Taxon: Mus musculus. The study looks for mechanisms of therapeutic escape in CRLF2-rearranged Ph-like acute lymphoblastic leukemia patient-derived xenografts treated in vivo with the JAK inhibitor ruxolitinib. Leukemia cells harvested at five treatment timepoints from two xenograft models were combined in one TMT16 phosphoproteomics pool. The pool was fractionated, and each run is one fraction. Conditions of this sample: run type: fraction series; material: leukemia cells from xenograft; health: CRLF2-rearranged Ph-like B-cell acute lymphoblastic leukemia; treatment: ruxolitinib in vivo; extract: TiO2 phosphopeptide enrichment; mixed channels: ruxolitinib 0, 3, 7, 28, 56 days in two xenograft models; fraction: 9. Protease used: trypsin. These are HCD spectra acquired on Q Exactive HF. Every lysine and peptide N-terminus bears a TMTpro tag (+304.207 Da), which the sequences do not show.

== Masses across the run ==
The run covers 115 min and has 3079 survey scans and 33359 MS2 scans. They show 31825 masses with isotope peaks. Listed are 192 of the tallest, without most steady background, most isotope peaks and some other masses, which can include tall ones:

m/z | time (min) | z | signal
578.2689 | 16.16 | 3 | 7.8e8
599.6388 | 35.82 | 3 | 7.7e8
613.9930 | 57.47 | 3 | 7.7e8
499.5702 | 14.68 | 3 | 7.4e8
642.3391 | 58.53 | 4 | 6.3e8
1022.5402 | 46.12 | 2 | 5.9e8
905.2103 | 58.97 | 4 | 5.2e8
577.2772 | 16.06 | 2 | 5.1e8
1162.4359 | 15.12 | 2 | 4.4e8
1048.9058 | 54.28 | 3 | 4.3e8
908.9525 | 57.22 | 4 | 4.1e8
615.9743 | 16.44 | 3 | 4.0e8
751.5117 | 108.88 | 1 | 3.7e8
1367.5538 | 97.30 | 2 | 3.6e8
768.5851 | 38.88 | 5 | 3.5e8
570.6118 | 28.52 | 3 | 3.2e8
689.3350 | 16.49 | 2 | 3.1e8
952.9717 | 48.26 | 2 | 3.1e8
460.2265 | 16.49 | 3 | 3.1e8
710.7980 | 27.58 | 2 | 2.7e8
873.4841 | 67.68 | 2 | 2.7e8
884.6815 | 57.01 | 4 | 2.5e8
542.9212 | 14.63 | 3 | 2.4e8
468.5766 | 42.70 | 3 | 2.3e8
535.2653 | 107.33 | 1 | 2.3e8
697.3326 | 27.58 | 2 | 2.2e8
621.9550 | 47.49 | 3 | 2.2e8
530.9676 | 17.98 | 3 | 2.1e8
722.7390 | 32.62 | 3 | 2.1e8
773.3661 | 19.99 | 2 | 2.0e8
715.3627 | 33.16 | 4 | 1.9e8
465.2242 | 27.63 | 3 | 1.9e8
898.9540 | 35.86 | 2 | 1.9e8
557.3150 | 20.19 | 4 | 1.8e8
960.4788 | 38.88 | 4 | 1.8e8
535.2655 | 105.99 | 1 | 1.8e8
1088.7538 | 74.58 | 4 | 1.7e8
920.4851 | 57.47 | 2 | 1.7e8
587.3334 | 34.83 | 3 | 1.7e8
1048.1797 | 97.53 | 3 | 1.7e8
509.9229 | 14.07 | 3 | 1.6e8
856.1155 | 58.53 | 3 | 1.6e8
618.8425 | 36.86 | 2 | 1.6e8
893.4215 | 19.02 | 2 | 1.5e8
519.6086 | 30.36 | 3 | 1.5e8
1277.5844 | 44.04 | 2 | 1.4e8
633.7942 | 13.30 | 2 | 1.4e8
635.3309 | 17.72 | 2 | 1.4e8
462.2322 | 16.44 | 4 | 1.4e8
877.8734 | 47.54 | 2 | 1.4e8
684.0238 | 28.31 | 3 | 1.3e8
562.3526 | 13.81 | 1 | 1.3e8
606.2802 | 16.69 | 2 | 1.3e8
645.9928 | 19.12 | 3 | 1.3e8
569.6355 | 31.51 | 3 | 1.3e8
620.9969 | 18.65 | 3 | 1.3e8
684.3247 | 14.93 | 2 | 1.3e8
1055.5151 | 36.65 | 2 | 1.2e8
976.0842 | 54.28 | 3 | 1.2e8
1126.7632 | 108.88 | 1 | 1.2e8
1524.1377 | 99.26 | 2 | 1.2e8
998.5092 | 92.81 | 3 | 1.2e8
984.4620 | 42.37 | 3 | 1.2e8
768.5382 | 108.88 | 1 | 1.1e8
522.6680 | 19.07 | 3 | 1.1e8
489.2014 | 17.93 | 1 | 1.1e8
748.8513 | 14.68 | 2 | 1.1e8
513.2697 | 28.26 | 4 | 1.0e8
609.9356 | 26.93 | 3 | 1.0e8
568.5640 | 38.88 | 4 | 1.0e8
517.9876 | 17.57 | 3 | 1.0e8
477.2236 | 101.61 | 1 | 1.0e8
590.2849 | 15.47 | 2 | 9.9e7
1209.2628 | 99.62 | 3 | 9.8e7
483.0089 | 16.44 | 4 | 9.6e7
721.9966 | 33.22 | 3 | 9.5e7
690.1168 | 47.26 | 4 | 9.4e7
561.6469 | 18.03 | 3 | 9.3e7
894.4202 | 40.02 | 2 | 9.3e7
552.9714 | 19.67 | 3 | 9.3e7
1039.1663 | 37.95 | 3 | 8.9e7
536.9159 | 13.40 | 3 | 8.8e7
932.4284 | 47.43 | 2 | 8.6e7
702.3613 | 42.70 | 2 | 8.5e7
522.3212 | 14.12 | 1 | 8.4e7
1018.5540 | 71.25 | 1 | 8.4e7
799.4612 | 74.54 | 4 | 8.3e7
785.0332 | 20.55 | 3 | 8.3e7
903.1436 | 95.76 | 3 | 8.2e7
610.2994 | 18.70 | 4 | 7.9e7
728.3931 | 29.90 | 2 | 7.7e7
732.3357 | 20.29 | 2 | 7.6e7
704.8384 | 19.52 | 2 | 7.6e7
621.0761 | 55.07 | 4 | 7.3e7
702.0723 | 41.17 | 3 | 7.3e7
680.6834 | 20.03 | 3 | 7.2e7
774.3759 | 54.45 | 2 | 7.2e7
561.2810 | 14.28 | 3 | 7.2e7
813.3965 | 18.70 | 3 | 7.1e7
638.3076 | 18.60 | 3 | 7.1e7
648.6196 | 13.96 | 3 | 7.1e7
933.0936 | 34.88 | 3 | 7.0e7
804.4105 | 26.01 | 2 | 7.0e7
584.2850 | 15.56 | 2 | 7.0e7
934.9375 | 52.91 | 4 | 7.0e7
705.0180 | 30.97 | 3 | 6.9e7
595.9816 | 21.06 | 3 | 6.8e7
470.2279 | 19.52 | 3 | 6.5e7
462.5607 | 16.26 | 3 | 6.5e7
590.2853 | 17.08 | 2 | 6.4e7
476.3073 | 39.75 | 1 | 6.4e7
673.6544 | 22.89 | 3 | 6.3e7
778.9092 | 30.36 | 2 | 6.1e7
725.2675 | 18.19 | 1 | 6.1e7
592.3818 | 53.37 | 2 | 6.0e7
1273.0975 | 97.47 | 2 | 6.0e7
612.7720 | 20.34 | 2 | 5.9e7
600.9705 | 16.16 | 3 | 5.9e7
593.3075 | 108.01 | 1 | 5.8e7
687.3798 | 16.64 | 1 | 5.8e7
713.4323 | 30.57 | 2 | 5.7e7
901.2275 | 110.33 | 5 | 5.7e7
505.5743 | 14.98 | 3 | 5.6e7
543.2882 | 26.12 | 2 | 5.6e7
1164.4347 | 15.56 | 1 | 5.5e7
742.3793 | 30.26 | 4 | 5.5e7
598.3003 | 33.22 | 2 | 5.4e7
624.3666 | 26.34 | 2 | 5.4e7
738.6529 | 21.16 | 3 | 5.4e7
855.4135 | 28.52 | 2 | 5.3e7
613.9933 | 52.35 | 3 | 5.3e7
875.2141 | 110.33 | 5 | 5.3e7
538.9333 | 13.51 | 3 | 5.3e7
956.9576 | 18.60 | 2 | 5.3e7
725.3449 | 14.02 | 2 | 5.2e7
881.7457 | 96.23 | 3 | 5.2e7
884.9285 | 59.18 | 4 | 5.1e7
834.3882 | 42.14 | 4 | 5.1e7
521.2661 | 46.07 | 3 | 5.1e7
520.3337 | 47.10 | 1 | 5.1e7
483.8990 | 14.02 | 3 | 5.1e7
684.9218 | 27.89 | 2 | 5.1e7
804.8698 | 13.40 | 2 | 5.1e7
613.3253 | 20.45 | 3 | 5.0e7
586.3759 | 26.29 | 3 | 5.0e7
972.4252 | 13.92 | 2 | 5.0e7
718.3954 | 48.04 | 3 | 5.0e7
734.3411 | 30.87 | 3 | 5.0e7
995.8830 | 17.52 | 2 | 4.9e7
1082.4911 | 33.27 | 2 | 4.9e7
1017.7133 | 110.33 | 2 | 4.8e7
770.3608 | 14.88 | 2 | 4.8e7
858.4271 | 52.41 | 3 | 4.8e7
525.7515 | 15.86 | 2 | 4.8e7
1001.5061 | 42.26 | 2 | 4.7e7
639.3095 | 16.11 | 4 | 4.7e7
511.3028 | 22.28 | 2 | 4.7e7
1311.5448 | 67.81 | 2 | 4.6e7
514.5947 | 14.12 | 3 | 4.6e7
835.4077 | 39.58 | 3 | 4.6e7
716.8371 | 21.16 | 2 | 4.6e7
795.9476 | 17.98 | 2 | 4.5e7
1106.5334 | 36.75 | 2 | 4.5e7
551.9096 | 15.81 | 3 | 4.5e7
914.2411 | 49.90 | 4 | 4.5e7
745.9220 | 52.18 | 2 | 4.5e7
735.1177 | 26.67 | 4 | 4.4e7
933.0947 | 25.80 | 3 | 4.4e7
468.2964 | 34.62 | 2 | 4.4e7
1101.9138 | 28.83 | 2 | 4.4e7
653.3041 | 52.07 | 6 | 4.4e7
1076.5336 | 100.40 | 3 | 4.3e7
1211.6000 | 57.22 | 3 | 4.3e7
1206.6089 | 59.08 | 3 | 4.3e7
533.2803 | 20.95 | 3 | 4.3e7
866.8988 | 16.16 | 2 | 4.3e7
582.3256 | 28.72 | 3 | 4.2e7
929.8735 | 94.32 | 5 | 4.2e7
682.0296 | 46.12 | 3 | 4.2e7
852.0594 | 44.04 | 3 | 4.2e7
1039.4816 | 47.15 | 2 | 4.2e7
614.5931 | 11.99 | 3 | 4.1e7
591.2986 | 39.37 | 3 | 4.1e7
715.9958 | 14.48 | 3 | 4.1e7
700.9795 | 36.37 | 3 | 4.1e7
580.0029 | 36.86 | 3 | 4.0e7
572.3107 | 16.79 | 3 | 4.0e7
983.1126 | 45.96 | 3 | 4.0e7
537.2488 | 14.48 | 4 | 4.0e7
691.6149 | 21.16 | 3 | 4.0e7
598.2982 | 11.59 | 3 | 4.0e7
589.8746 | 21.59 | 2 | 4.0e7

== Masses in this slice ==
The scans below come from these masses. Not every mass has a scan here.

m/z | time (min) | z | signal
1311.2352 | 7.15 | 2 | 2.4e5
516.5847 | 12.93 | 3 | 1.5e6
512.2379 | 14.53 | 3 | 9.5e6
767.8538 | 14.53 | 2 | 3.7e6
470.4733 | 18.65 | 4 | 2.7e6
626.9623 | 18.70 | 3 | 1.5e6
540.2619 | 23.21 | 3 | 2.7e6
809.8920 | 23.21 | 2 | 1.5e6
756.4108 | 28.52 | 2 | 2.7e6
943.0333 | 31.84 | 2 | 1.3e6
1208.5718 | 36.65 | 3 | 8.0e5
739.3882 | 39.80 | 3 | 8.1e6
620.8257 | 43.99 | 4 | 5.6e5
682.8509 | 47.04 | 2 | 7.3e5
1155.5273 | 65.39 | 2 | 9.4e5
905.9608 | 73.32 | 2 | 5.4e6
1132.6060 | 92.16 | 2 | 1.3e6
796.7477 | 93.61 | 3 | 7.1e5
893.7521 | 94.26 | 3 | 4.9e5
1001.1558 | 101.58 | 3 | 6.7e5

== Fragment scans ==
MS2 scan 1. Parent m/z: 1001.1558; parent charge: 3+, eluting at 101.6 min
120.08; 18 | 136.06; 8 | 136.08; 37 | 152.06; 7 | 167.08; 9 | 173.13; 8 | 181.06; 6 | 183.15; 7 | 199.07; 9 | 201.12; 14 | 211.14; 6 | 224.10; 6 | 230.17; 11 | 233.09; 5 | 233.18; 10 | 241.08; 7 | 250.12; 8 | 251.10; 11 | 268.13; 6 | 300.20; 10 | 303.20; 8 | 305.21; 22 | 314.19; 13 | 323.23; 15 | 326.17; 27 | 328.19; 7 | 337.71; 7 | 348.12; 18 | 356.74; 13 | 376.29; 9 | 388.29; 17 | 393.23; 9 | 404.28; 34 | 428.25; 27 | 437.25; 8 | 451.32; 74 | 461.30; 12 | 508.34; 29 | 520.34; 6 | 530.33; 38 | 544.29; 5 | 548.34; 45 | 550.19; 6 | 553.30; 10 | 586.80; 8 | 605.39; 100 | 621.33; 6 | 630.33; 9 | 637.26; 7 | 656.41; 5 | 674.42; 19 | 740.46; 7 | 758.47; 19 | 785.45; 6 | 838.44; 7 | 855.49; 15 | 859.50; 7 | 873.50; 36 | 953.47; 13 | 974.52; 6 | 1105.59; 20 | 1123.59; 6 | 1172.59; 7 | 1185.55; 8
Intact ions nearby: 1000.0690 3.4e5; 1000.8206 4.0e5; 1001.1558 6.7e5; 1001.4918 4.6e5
Suggested sequence: VGS(+79.97)PLDYSLVDLPSTNGQS(+79.97)PGK via the M+2 peak
Confidence: 0.75
Lower-ranked matches: something else, probability 0.25
Peak assignments:
136.08,immonium Y
173.13,int SL-CO
183.15,int PL-CO
201.12,int SL
211.14,int PL
233.09,int YS-H2O
251.10,int YS
303.20,y3^2
305.21,intact tag
326.17,int PLD
328.19,int LVD
337.71,y4-H3PO4^2
376.29,a1
404.28,b1
451.32,y1
461.30,b2
508.34,y2
530.33,b3-H3PO4
605.39,y3
674.42,y4-H3PO4
740.46,b5-H3PO4
838.44,b5
855.49,b6-H3PO4
859.50,y6-H3PO4
953.47,b6
1105.59,b8-H3PO4
1185.55,b8-H2O

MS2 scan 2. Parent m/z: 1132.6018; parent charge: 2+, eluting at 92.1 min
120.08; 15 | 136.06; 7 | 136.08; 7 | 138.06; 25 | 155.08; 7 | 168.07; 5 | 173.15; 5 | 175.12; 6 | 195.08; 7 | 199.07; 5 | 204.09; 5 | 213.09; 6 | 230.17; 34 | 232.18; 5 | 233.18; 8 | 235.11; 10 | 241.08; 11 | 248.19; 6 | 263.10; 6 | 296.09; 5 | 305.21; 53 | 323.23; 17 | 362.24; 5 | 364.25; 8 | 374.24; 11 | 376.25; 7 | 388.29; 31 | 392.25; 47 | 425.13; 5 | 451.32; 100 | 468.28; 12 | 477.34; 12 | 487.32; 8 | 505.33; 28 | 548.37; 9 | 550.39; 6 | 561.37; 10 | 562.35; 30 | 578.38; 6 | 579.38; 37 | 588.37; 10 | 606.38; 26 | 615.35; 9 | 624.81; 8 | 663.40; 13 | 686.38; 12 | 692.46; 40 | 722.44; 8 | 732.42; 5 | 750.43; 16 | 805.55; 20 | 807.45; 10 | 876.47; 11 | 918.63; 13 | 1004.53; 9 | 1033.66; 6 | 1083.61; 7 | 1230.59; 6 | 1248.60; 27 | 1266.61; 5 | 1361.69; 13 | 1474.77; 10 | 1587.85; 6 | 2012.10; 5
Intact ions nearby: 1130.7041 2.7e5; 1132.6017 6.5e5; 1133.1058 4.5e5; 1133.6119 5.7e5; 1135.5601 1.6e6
Suggested sequence: SLTGSGS(+79.97)QEDLLLQK
Confidence: 0.99
Peak assignments:
305.21,intact tag
364.25,a1
392.25,b1
451.32,y1
477.34,a2
487.32,b2-H2O
505.33,b2
561.37,y2-H2O
562.35,y2-NH3
578.38,a3
579.38,y2
588.37,b3-H2O
606.38,b3
663.40,b4
692.46,y3
722.44,a5
732.42,b5-H2O
750.43,b5
805.55,y4
807.45,b6
876.47,b7-H3PO4
918.63,y5
1004.53,b8-H3PO4
1033.66,y6
1083.61,p-H3PO4^2
1248.60,b10-H3PO4
1361.69,b11-H3PO4
1474.77,b12-H3PO4
1587.85,b13-H3PO4

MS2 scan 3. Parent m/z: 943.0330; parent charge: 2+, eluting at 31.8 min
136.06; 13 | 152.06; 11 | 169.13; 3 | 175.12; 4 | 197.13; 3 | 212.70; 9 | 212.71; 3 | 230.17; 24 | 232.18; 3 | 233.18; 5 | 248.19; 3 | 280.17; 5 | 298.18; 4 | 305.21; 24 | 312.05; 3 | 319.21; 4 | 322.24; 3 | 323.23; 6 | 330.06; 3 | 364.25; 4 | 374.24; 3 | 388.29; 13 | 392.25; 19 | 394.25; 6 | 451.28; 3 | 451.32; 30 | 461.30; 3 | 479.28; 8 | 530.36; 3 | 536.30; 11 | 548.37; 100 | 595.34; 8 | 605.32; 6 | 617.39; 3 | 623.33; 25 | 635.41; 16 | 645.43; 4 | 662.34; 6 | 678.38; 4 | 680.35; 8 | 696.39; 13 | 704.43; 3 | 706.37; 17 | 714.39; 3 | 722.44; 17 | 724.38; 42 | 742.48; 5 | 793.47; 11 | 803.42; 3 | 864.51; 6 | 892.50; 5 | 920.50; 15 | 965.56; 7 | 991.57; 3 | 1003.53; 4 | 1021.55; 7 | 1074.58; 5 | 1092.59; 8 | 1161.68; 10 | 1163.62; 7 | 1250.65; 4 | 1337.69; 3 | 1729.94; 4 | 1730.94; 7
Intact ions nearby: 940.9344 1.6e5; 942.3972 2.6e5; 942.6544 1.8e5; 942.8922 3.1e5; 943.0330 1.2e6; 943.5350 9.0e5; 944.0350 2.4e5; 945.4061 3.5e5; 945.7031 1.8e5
Suggested sequence: SSGSTPVTAASSPK
Confidence: 0.99
Peak assignments:
169.13,int PV-CO
197.13,int PV
280.17,int TPV-H2O
298.18,int TPV
305.21,intact tag
364.25,a1
392.25,b1
451.28,a2
451.32,y1
479.28,b2
530.36,y2-H2O
536.30,b3
548.37,y2
595.34,a4
605.32,b4-H2O
617.39,y3-H2O
623.33,b4
635.41,y3
696.39,a5
704.43,y4-H2O
706.37,b5-H2O
722.44,y4
724.38,b5
793.47,y5
803.42,b6-H2O
864.51,y6
892.50,a7
920.50,b7
965.56,y7
1003.53,b8-H2O
1021.55,b8
1074.58,b9-H2O
1092.59,b9
1161.68,y9
1163.62,b10
1250.65,b11
1337.69,b12

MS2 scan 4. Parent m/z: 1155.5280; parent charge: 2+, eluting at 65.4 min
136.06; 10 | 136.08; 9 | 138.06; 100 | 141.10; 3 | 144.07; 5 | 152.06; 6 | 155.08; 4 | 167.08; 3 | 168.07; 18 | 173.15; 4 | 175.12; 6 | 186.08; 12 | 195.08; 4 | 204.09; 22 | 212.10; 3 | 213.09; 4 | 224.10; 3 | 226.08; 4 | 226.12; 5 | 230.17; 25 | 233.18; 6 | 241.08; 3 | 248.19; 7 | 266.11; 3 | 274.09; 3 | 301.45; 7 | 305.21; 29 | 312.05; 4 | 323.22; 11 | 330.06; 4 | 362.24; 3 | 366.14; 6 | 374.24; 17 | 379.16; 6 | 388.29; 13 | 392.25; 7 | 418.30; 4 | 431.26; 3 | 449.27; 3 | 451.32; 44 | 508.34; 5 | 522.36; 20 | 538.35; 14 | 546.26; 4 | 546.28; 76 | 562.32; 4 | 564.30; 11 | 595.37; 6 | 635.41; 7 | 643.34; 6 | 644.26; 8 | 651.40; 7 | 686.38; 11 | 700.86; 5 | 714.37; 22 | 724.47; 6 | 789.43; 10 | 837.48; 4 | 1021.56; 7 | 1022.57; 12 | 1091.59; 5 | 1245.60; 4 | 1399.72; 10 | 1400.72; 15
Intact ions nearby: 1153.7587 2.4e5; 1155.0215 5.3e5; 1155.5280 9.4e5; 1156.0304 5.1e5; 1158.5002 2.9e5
Suggested sequence: S(+79.97)GDPAPPDS(+79.97)PSWEAK via the M+1 peak
Confidence: 0.80
Lower-ranked matches: something else, probability 0.20
Peak assignments:
305.21,intact tag
431.26,b2-H3PO4
451.32,y1
522.36,y2
546.28,b3-H3PO4
643.34,b4-H3PO4
644.26,b3
651.40,y3
714.37,b5-H3PO4
837.48,y4
1021.56,y6
1022.57,y6+i
1399.72,y10-H3PO4
1400.72,y10-H3PO4+i

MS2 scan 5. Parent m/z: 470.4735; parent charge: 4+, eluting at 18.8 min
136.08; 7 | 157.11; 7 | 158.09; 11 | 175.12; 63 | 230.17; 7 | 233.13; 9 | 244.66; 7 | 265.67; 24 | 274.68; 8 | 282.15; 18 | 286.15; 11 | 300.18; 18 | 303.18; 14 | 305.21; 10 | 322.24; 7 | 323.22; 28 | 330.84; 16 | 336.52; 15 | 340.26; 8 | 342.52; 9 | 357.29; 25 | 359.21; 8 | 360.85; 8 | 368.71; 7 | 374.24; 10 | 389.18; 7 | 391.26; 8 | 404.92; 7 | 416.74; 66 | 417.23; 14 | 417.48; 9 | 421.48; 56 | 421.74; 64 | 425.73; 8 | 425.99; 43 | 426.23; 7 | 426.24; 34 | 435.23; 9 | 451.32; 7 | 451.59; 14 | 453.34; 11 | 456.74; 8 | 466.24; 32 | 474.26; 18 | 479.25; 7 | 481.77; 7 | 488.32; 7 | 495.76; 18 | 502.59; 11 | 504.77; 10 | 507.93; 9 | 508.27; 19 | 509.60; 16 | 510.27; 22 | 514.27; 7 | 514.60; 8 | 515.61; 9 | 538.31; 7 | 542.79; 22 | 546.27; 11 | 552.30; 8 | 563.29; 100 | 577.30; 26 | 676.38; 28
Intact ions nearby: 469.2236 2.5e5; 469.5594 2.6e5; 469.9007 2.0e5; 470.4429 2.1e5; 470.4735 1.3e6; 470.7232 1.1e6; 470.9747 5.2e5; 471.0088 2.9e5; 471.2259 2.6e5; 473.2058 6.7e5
Suggested sequence: S(+79.97)RS(+79.97)HDRIPYQR
Confidence: 0.99
Peak assignments:
136.08,immonium Y
157.11,y1-H2O
158.09,y1-NH3
175.12,y1
265.67,b2-H3PO4^2
282.15,y4^2
286.15,y2-NH3
303.18,y2
305.21,intact tag
389.18,int PYQ
416.74,y6^2
466.24,y3
474.26,y7^2
542.79,y8^2
546.27,y4-NH3
563.29,y4
577.30,y9-H3PO4^2
676.38,y5

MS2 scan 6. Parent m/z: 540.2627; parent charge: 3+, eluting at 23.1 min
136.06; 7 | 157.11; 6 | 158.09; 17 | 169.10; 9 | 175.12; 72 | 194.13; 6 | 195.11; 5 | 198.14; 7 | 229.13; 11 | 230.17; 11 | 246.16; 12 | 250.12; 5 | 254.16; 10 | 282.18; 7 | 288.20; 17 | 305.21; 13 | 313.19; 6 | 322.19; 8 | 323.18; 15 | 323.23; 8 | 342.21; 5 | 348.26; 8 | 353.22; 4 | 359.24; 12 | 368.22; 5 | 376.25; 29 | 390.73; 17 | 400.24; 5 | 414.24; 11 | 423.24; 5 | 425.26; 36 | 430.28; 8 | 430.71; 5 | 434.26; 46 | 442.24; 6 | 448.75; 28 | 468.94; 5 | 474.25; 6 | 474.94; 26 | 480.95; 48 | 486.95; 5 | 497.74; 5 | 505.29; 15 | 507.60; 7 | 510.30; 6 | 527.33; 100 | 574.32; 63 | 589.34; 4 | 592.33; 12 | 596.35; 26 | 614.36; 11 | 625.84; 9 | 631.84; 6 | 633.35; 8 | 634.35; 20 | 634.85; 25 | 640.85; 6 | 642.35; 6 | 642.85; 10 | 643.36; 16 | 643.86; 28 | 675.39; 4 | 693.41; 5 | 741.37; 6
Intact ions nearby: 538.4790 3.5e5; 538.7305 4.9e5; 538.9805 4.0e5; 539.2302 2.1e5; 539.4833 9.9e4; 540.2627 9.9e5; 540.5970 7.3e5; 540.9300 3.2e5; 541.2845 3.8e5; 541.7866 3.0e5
Suggested sequence: AES(+79.97)PRS(+79.97)PALAR
Confidence: 0.99
Peak assignments:
157.11,y1-H2O
158.09,y1-NH3
169.10,int PA
175.12,y1
229.13,y2-NH3
246.16,y2
254.16,int PR
282.18,int PAL
305.21,intact tag
342.21,y3-NH3
348.26,a1
353.22,int PALA
359.24,y3
376.25,b1
414.24,b5-H3PO4^2
425.26,y8-H3PO4^2
430.28,y4
474.25,y8^2
497.74,b6-H3PO4^2
505.29,b2
507.60,p-H3PO4^3
510.30,y5-NH3
527.33,y5
574.32,b3-H3PO4
596.35,y6-H3PO4

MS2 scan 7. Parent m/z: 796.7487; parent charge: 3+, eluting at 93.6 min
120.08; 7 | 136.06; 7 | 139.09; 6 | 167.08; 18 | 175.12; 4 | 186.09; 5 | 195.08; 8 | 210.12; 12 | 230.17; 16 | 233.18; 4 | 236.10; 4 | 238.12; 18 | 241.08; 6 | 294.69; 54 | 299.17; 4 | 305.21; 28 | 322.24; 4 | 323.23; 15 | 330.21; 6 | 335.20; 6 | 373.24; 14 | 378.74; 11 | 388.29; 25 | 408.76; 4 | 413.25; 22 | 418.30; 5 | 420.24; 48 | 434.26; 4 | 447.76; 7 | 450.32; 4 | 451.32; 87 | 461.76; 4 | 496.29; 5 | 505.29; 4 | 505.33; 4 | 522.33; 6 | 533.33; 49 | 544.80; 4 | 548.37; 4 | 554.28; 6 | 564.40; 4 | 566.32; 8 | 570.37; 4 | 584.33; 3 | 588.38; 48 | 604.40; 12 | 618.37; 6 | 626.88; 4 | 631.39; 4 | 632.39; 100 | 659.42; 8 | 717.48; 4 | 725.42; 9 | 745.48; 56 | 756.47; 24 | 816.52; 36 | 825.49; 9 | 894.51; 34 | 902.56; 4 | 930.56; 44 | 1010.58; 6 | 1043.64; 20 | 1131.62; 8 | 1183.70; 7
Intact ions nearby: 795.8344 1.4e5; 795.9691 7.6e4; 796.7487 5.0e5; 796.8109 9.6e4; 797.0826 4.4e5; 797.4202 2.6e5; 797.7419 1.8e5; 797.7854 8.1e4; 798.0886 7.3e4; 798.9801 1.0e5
Suggested sequence: DLVLANLAS(+79.97)PSS(+79.97)PAHK
Confidence: 0.98
Peak assignments:
186.09,int AN
294.69,y2^2
299.17,int LAN
305.21,intact tag
330.21,y3^2
378.74,y4^2
413.25,y5-H3PO4^2
420.24,b1
451.32,y1
505.29,y7-H3PO4^2
505.33,a2
533.33,b2
554.28,y7^2
570.37,y2-H2O
588.38,y2
604.40,a3
632.39,b3
659.42,y3
717.48,a4
745.48,b4
756.47,y4
816.52,b5
825.49,y5-H3PO4
902.56,a6
930.56,b6
1043.64,b7
1183.70,b9-H3PO4

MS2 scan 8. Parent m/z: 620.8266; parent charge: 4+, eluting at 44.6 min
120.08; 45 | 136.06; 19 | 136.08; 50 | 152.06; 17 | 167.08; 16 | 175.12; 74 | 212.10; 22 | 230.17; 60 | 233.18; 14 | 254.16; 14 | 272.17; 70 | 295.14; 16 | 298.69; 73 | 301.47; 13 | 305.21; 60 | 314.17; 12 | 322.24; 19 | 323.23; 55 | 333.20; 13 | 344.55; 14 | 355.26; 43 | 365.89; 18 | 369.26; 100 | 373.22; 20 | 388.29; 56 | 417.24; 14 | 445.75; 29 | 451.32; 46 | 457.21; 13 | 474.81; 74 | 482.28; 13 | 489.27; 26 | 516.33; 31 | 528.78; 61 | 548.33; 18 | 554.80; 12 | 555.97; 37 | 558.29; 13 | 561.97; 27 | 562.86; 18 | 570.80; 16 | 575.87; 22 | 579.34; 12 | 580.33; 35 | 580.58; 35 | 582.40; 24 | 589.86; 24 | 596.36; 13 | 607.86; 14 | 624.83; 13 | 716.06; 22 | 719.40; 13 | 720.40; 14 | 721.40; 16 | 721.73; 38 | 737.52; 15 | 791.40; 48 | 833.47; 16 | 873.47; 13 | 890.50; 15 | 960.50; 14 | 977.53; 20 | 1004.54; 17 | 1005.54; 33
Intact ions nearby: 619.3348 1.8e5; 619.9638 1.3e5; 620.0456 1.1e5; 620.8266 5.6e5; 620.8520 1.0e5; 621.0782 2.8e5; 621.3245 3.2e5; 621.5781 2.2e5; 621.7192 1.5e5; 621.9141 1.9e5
Suggested sequence: KPNM(+15.99)FYSGPAS(+79.97)PARPR
Confidence: 0.99
Peak assignments:
120.08,immonium F
136.08,immonium Y
175.12,y1
254.16,y2-H2O
272.17,y2
298.69,y5^2
305.21,intact tag
333.20,y6-H3PO4^2
369.26,b1^2
417.24,y8-H3PO4^2
445.75,y9-H3PO4^2
474.81,b3^2
482.28,y4-NH3
489.27,y10-H3PO4^2
548.33,b4^2
570.80,y11-H3PO4^2
579.34,y5-NH3
596.36,y5
737.52,b1
833.47,y8-H3PO4
890.50,y9-H3PO4
977.53,y10-H3PO4

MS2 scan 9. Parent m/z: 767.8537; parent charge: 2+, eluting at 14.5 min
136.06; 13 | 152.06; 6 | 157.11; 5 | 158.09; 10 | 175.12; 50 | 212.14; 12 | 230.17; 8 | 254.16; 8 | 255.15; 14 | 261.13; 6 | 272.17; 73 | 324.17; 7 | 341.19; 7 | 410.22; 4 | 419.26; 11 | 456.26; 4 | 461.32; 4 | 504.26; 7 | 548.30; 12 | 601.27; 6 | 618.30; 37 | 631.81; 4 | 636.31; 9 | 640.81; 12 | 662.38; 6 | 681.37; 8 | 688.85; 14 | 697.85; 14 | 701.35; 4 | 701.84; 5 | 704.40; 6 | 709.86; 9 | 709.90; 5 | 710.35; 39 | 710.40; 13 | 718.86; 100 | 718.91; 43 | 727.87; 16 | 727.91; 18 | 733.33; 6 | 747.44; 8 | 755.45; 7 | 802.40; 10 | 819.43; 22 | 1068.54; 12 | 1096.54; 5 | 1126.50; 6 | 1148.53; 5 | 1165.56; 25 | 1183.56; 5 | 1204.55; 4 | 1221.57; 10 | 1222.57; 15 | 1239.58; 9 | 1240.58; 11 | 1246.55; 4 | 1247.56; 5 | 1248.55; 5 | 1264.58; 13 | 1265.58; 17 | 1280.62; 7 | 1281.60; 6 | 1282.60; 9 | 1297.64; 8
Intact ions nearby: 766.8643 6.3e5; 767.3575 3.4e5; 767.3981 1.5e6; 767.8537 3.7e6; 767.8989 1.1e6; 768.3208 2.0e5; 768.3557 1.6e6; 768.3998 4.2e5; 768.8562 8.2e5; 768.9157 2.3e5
Suggested sequence: NERDNYS(+79.97)PR
Confidence: 0.99
Peak assignments:
157.11,y1-H2O
158.09,y1-NH3
175.12,y1
254.16,y2-H2O
255.15,y2-NH3
272.17,y2
341.19,y3-H3PO4
410.22,b4^2
419.26,b1
504.26,y4-H3PO4
548.30,b2
618.30,y5-H3PO4
631.81,b8-H3PO4^2
704.40,b3
718.86,p-H3PO4^2
733.33,y6-H3PO4
802.40,b4-NH3
819.43,b4
1068.54,a6
1096.54,b6
1165.56,b7-H3PO4

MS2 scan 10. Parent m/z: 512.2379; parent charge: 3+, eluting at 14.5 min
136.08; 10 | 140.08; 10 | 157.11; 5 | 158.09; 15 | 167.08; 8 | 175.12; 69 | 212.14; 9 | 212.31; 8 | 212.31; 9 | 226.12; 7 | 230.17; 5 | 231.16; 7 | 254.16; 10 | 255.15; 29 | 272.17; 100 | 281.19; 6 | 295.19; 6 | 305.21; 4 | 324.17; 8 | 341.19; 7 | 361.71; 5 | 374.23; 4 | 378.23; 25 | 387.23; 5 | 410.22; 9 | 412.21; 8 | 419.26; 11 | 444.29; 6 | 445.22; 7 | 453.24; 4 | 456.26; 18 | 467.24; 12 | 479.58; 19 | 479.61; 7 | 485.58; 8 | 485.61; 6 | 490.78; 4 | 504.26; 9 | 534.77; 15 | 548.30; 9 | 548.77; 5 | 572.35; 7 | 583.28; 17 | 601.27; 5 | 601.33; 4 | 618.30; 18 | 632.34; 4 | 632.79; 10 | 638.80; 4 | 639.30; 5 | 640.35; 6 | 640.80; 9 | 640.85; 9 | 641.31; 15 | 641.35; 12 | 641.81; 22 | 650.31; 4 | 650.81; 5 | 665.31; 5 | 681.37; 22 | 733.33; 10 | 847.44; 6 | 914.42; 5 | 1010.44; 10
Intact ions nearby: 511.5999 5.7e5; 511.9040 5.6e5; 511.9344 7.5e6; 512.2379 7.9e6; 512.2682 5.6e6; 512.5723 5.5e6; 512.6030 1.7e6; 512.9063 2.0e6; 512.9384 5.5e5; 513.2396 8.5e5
The same neutral mass as scan 9, in a different charge state and at about the same time. Recurring here: scan 9's b1, b2, b4^2, y1 and y2.
Suggested sequence: NERDNYS(+79.97)PR
Confidence: 0.99
Peak assignments:
136.08,immonium Y
157.11,y1-H2O
158.09,y1-NH3
175.12,y1
254.16,y2-H2O
255.15,y2-NH3
272.17,y2
305.21,intact tag
341.19,y3-H3PO4
410.22,b4^2
419.26,b1
445.22,y7-H3PO4^2
467.24,b5^2
479.58,p-H3PO4^3
504.26,y4-H3PO4
548.30,b2
548.77,b6^2
583.28,b7-H3PO4^2
618.30,y5-H3PO4
733.33,y6-H3PO4

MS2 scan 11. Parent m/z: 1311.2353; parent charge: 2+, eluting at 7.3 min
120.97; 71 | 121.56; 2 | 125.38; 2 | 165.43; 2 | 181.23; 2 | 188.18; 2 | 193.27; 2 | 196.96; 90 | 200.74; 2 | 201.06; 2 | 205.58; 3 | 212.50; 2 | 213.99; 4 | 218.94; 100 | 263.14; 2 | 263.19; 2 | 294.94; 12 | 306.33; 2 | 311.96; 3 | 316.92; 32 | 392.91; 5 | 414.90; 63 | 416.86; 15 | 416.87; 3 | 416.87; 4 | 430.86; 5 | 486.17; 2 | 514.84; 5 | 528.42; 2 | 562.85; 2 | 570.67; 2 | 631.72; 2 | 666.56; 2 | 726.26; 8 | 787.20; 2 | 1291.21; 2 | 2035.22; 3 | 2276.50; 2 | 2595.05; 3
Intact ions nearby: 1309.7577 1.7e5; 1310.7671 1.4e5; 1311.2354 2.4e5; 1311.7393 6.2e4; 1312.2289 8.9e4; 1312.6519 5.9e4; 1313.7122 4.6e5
Suggested sequence: not identified

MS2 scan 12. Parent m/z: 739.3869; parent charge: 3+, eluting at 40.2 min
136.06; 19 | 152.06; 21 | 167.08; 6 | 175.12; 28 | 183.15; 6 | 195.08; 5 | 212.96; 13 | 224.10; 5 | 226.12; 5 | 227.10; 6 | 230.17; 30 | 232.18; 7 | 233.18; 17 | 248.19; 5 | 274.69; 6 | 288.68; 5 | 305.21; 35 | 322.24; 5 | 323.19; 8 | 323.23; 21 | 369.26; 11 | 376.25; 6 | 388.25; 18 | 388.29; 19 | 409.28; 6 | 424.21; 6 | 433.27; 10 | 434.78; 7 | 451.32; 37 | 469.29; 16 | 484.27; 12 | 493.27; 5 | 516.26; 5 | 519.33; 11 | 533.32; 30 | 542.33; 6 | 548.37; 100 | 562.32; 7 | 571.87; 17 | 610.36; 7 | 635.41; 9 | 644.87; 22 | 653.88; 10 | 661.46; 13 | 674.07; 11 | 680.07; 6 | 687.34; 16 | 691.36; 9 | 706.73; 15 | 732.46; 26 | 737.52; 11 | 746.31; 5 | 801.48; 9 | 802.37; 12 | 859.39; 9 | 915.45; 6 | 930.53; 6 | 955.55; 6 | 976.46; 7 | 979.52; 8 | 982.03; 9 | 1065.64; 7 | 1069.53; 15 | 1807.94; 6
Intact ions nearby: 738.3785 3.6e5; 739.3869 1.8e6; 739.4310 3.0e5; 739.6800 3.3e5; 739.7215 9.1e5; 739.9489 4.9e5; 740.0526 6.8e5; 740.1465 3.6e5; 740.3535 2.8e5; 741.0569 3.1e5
Suggested sequence: KMS(+79.97)QPGS(+79.97)PSPK
Confidence: 0.98
Peak assignments:
274.69,y2^2
305.21,intact tag
369.26,b1^2
434.78,b2^2
451.32,y1
469.29,b3-H3PO4^2
533.32,b4-H3PO4^2
548.37,y2
610.36,b6-H3PO4^2
635.41,y3
706.73,p-H3PO4^3
732.46,y4
737.52,b1
801.48,y5-H3PO4
955.55,y7-H3PO4
1065.64,b4-H3PO4

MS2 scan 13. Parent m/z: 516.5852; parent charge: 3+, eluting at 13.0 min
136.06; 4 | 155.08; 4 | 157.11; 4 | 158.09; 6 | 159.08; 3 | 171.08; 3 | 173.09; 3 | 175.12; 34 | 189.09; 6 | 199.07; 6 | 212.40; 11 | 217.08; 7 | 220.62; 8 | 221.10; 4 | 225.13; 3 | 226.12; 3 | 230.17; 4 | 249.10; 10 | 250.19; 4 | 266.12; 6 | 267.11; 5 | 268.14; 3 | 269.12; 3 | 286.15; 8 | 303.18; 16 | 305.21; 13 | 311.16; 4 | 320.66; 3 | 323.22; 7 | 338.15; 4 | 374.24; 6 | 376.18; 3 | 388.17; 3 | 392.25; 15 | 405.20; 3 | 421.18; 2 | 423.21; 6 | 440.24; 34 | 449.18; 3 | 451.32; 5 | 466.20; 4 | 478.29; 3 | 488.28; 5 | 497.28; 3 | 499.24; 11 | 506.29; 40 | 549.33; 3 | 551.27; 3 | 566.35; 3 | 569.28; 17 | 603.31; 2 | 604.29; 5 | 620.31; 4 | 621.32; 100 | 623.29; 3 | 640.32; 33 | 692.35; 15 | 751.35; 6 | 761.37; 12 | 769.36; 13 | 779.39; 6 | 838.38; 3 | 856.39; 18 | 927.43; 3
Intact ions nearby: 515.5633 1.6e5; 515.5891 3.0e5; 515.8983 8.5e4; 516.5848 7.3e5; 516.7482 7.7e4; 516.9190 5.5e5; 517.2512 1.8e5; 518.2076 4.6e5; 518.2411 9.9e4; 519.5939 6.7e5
Suggested sequence: SVNLM(+15.99)Y(+79.97)HQR
Confidence: 0.85
Lower-ranked matches: SNVLM(+15.99)Y(+79.97)HQR, probability 0.05
Peak assignments, taking the likeliest candidate:
157.11,y1-H2O
158.09,y1-NH3
175.12,y1
220.62,y3^2
286.15,y2-NH3
303.18,y2
305.21,intact tag
392.25,b1
423.21,y3-NH3
440.24,y3
623.29,b7^2

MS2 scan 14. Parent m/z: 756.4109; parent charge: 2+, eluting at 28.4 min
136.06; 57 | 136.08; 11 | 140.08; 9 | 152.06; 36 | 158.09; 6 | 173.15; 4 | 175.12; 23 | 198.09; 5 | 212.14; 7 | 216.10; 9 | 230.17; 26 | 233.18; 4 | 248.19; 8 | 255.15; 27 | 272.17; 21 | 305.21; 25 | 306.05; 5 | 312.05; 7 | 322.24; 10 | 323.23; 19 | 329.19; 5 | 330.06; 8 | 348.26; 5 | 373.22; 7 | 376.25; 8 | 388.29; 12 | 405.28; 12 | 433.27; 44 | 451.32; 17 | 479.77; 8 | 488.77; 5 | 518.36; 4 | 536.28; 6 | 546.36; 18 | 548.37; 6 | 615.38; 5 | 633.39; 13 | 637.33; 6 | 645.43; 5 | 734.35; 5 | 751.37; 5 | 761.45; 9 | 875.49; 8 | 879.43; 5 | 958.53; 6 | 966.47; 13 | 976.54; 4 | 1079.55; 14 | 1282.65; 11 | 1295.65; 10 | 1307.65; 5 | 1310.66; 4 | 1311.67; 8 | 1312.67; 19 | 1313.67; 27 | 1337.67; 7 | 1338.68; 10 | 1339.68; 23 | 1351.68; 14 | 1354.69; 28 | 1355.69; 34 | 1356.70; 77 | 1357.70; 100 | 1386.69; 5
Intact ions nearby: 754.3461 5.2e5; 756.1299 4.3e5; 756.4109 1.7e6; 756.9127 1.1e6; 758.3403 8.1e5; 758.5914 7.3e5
Suggested sequence: QLSQNTYTPR
Confidence: 0.99
Peak assignments:
136.08,immonium Y
158.09,y1-NH3
175.12,y1
255.15,y2-NH3
272.17,y2
305.21,intact tag
373.22,y3
405.28,a1
433.27,b1
518.36,a2
536.28,y4
546.36,b2
615.38,b3-H2O
633.39,b3
637.33,y5
734.35,y6-NH3
751.37,y6
761.45,b4
875.49,b5
879.43,y7
958.53,b6-H2O
966.47,y8
976.54,b6
1079.55,y9

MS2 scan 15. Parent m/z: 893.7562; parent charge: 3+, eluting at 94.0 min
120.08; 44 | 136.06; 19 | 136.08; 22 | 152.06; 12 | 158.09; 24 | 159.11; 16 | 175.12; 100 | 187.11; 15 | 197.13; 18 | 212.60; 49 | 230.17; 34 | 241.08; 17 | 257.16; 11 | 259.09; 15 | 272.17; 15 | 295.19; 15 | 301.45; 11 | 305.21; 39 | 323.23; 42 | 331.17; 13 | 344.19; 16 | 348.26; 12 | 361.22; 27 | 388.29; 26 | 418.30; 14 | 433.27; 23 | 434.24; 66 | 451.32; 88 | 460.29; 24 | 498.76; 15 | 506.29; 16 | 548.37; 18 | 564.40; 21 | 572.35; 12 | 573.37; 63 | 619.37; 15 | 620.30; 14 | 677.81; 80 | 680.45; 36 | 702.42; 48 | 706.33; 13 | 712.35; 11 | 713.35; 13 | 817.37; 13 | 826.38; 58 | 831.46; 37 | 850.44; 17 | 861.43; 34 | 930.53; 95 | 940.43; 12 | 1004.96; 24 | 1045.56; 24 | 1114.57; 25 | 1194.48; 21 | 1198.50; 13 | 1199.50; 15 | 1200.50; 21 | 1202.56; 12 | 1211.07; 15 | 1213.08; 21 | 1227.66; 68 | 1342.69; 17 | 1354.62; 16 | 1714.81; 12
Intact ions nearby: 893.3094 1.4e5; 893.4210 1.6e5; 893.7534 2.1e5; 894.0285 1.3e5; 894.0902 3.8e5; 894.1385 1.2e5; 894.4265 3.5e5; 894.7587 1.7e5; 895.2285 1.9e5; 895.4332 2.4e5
Suggested sequence: QRYDENEDLS(+79.97)DVEEIVSVR
Confidence: 0.99
Peak assignments:
136.08,immonium Y
158.09,y1-NH3
159.11,int VS-CO
175.12,y1
187.11,int VS
241.08,int EE-H2O
257.16,y2-NH3
259.09,int EE
295.19,b2^2
305.21,intact tag
344.19,y3-NH3
361.22,y3
433.27,b1
434.24,b4^2
460.29,y4
498.76,b5^2
572.35,b2-NH3
573.37,y5
620.30,b7^2
677.81,b8^2
702.42,y6
826.38,b11-H3PO4^2
831.46,y7
850.44,b4-NH3
930.53,y8
940.43,b13-H3PO4^2
1004.96,b14-H3PO4^2
1045.56,y9
1114.57,y10-H3PO4
1227.66,y11-H3PO4
1342.69,y12-H3PO4
1354.62,b8
1714.81,y15-H3PO4

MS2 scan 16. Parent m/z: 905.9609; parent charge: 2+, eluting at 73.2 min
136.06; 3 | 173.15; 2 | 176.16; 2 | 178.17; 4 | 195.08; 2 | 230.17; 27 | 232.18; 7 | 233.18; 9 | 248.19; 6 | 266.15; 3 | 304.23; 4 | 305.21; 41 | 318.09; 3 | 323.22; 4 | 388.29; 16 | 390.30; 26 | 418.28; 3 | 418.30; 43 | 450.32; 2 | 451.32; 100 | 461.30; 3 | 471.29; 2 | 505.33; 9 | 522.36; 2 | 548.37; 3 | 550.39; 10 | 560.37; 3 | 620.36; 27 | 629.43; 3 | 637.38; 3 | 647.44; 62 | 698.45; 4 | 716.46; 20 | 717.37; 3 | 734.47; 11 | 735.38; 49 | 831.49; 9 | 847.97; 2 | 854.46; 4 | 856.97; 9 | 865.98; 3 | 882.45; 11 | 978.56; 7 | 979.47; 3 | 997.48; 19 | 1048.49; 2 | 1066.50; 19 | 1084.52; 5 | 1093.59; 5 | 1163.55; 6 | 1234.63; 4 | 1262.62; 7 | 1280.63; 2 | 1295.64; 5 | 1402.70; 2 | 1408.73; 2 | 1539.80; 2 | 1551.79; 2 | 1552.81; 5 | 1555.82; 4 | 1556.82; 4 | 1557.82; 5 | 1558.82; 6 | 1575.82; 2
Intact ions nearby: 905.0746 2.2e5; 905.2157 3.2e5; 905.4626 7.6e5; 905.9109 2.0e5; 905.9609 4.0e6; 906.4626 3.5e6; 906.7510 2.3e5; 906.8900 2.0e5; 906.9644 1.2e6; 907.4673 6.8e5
Suggested sequence: LSDDFDS(+79.97)PVK
Confidence: 0.99
Peak assignments:
305.21,intact tag
318.09,int SDD
390.30,a1
418.30,b1
451.32,y1
505.33,b2
550.39,y2
620.36,b3
629.43,y3-H2O
647.44,y3
716.46,y4-H3PO4
717.37,b4-H2O
735.38,b4
831.49,y5-H3PO4
854.46,a5
856.97,p-H3PO4^2
882.45,b5
978.56,y6-H3PO4
979.47,b6-H2O
997.48,b6
1066.50,b7-H3PO4
1093.59,y7-H3PO4
1163.55,b8-H3PO4
1262.62,b9-H3PO4
1295.64,y9-H3PO4

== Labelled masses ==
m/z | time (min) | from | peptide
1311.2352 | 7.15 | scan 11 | not assigned
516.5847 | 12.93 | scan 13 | SVNLM(+15.99)Y(+79.97)HQR
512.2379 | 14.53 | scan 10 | NERDNYS(+79.97)PR
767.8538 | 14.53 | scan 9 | NERDNYS(+79.97)PR
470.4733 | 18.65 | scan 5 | S(+79.97)RS(+79.97)HDRIPYQR
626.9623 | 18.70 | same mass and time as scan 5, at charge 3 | S(+79.97)RS(+79.97)HDRIPYQR
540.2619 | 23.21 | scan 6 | AES(+79.97)PRS(+79.97)PALAR
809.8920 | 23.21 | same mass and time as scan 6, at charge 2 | AES(+79.97)PRS(+79.97)PALAR
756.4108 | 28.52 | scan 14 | QLSQNTYTPR
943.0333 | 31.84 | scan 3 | SSGSTPVTAASSPK
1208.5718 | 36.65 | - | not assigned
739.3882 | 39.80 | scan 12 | KMS(+79.97)QPGS(+79.97)PSPK
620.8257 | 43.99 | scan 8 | KPNM(+15.99)FYSGPAS(+79.97)PARPR
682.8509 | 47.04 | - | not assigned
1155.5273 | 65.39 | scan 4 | S(+79.97)GDPAPPDS(+79.97)PSWEAK via the M+1 peak (uncertain)
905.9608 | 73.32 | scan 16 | LSDDFDS(+79.97)PVK
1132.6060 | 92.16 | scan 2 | SLTGSGS(+79.97)QEDLLLQK
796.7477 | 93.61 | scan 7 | DLVLANLAS(+79.97)PSS(+79.97)PAHK
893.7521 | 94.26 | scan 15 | QRYDENEDLS(+79.97)DVEEIVSVR
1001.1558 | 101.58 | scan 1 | VGS(+79.97)PLDYSLVDLPSTNGQS(+79.97)PGK via the M+2 peak (uncertain)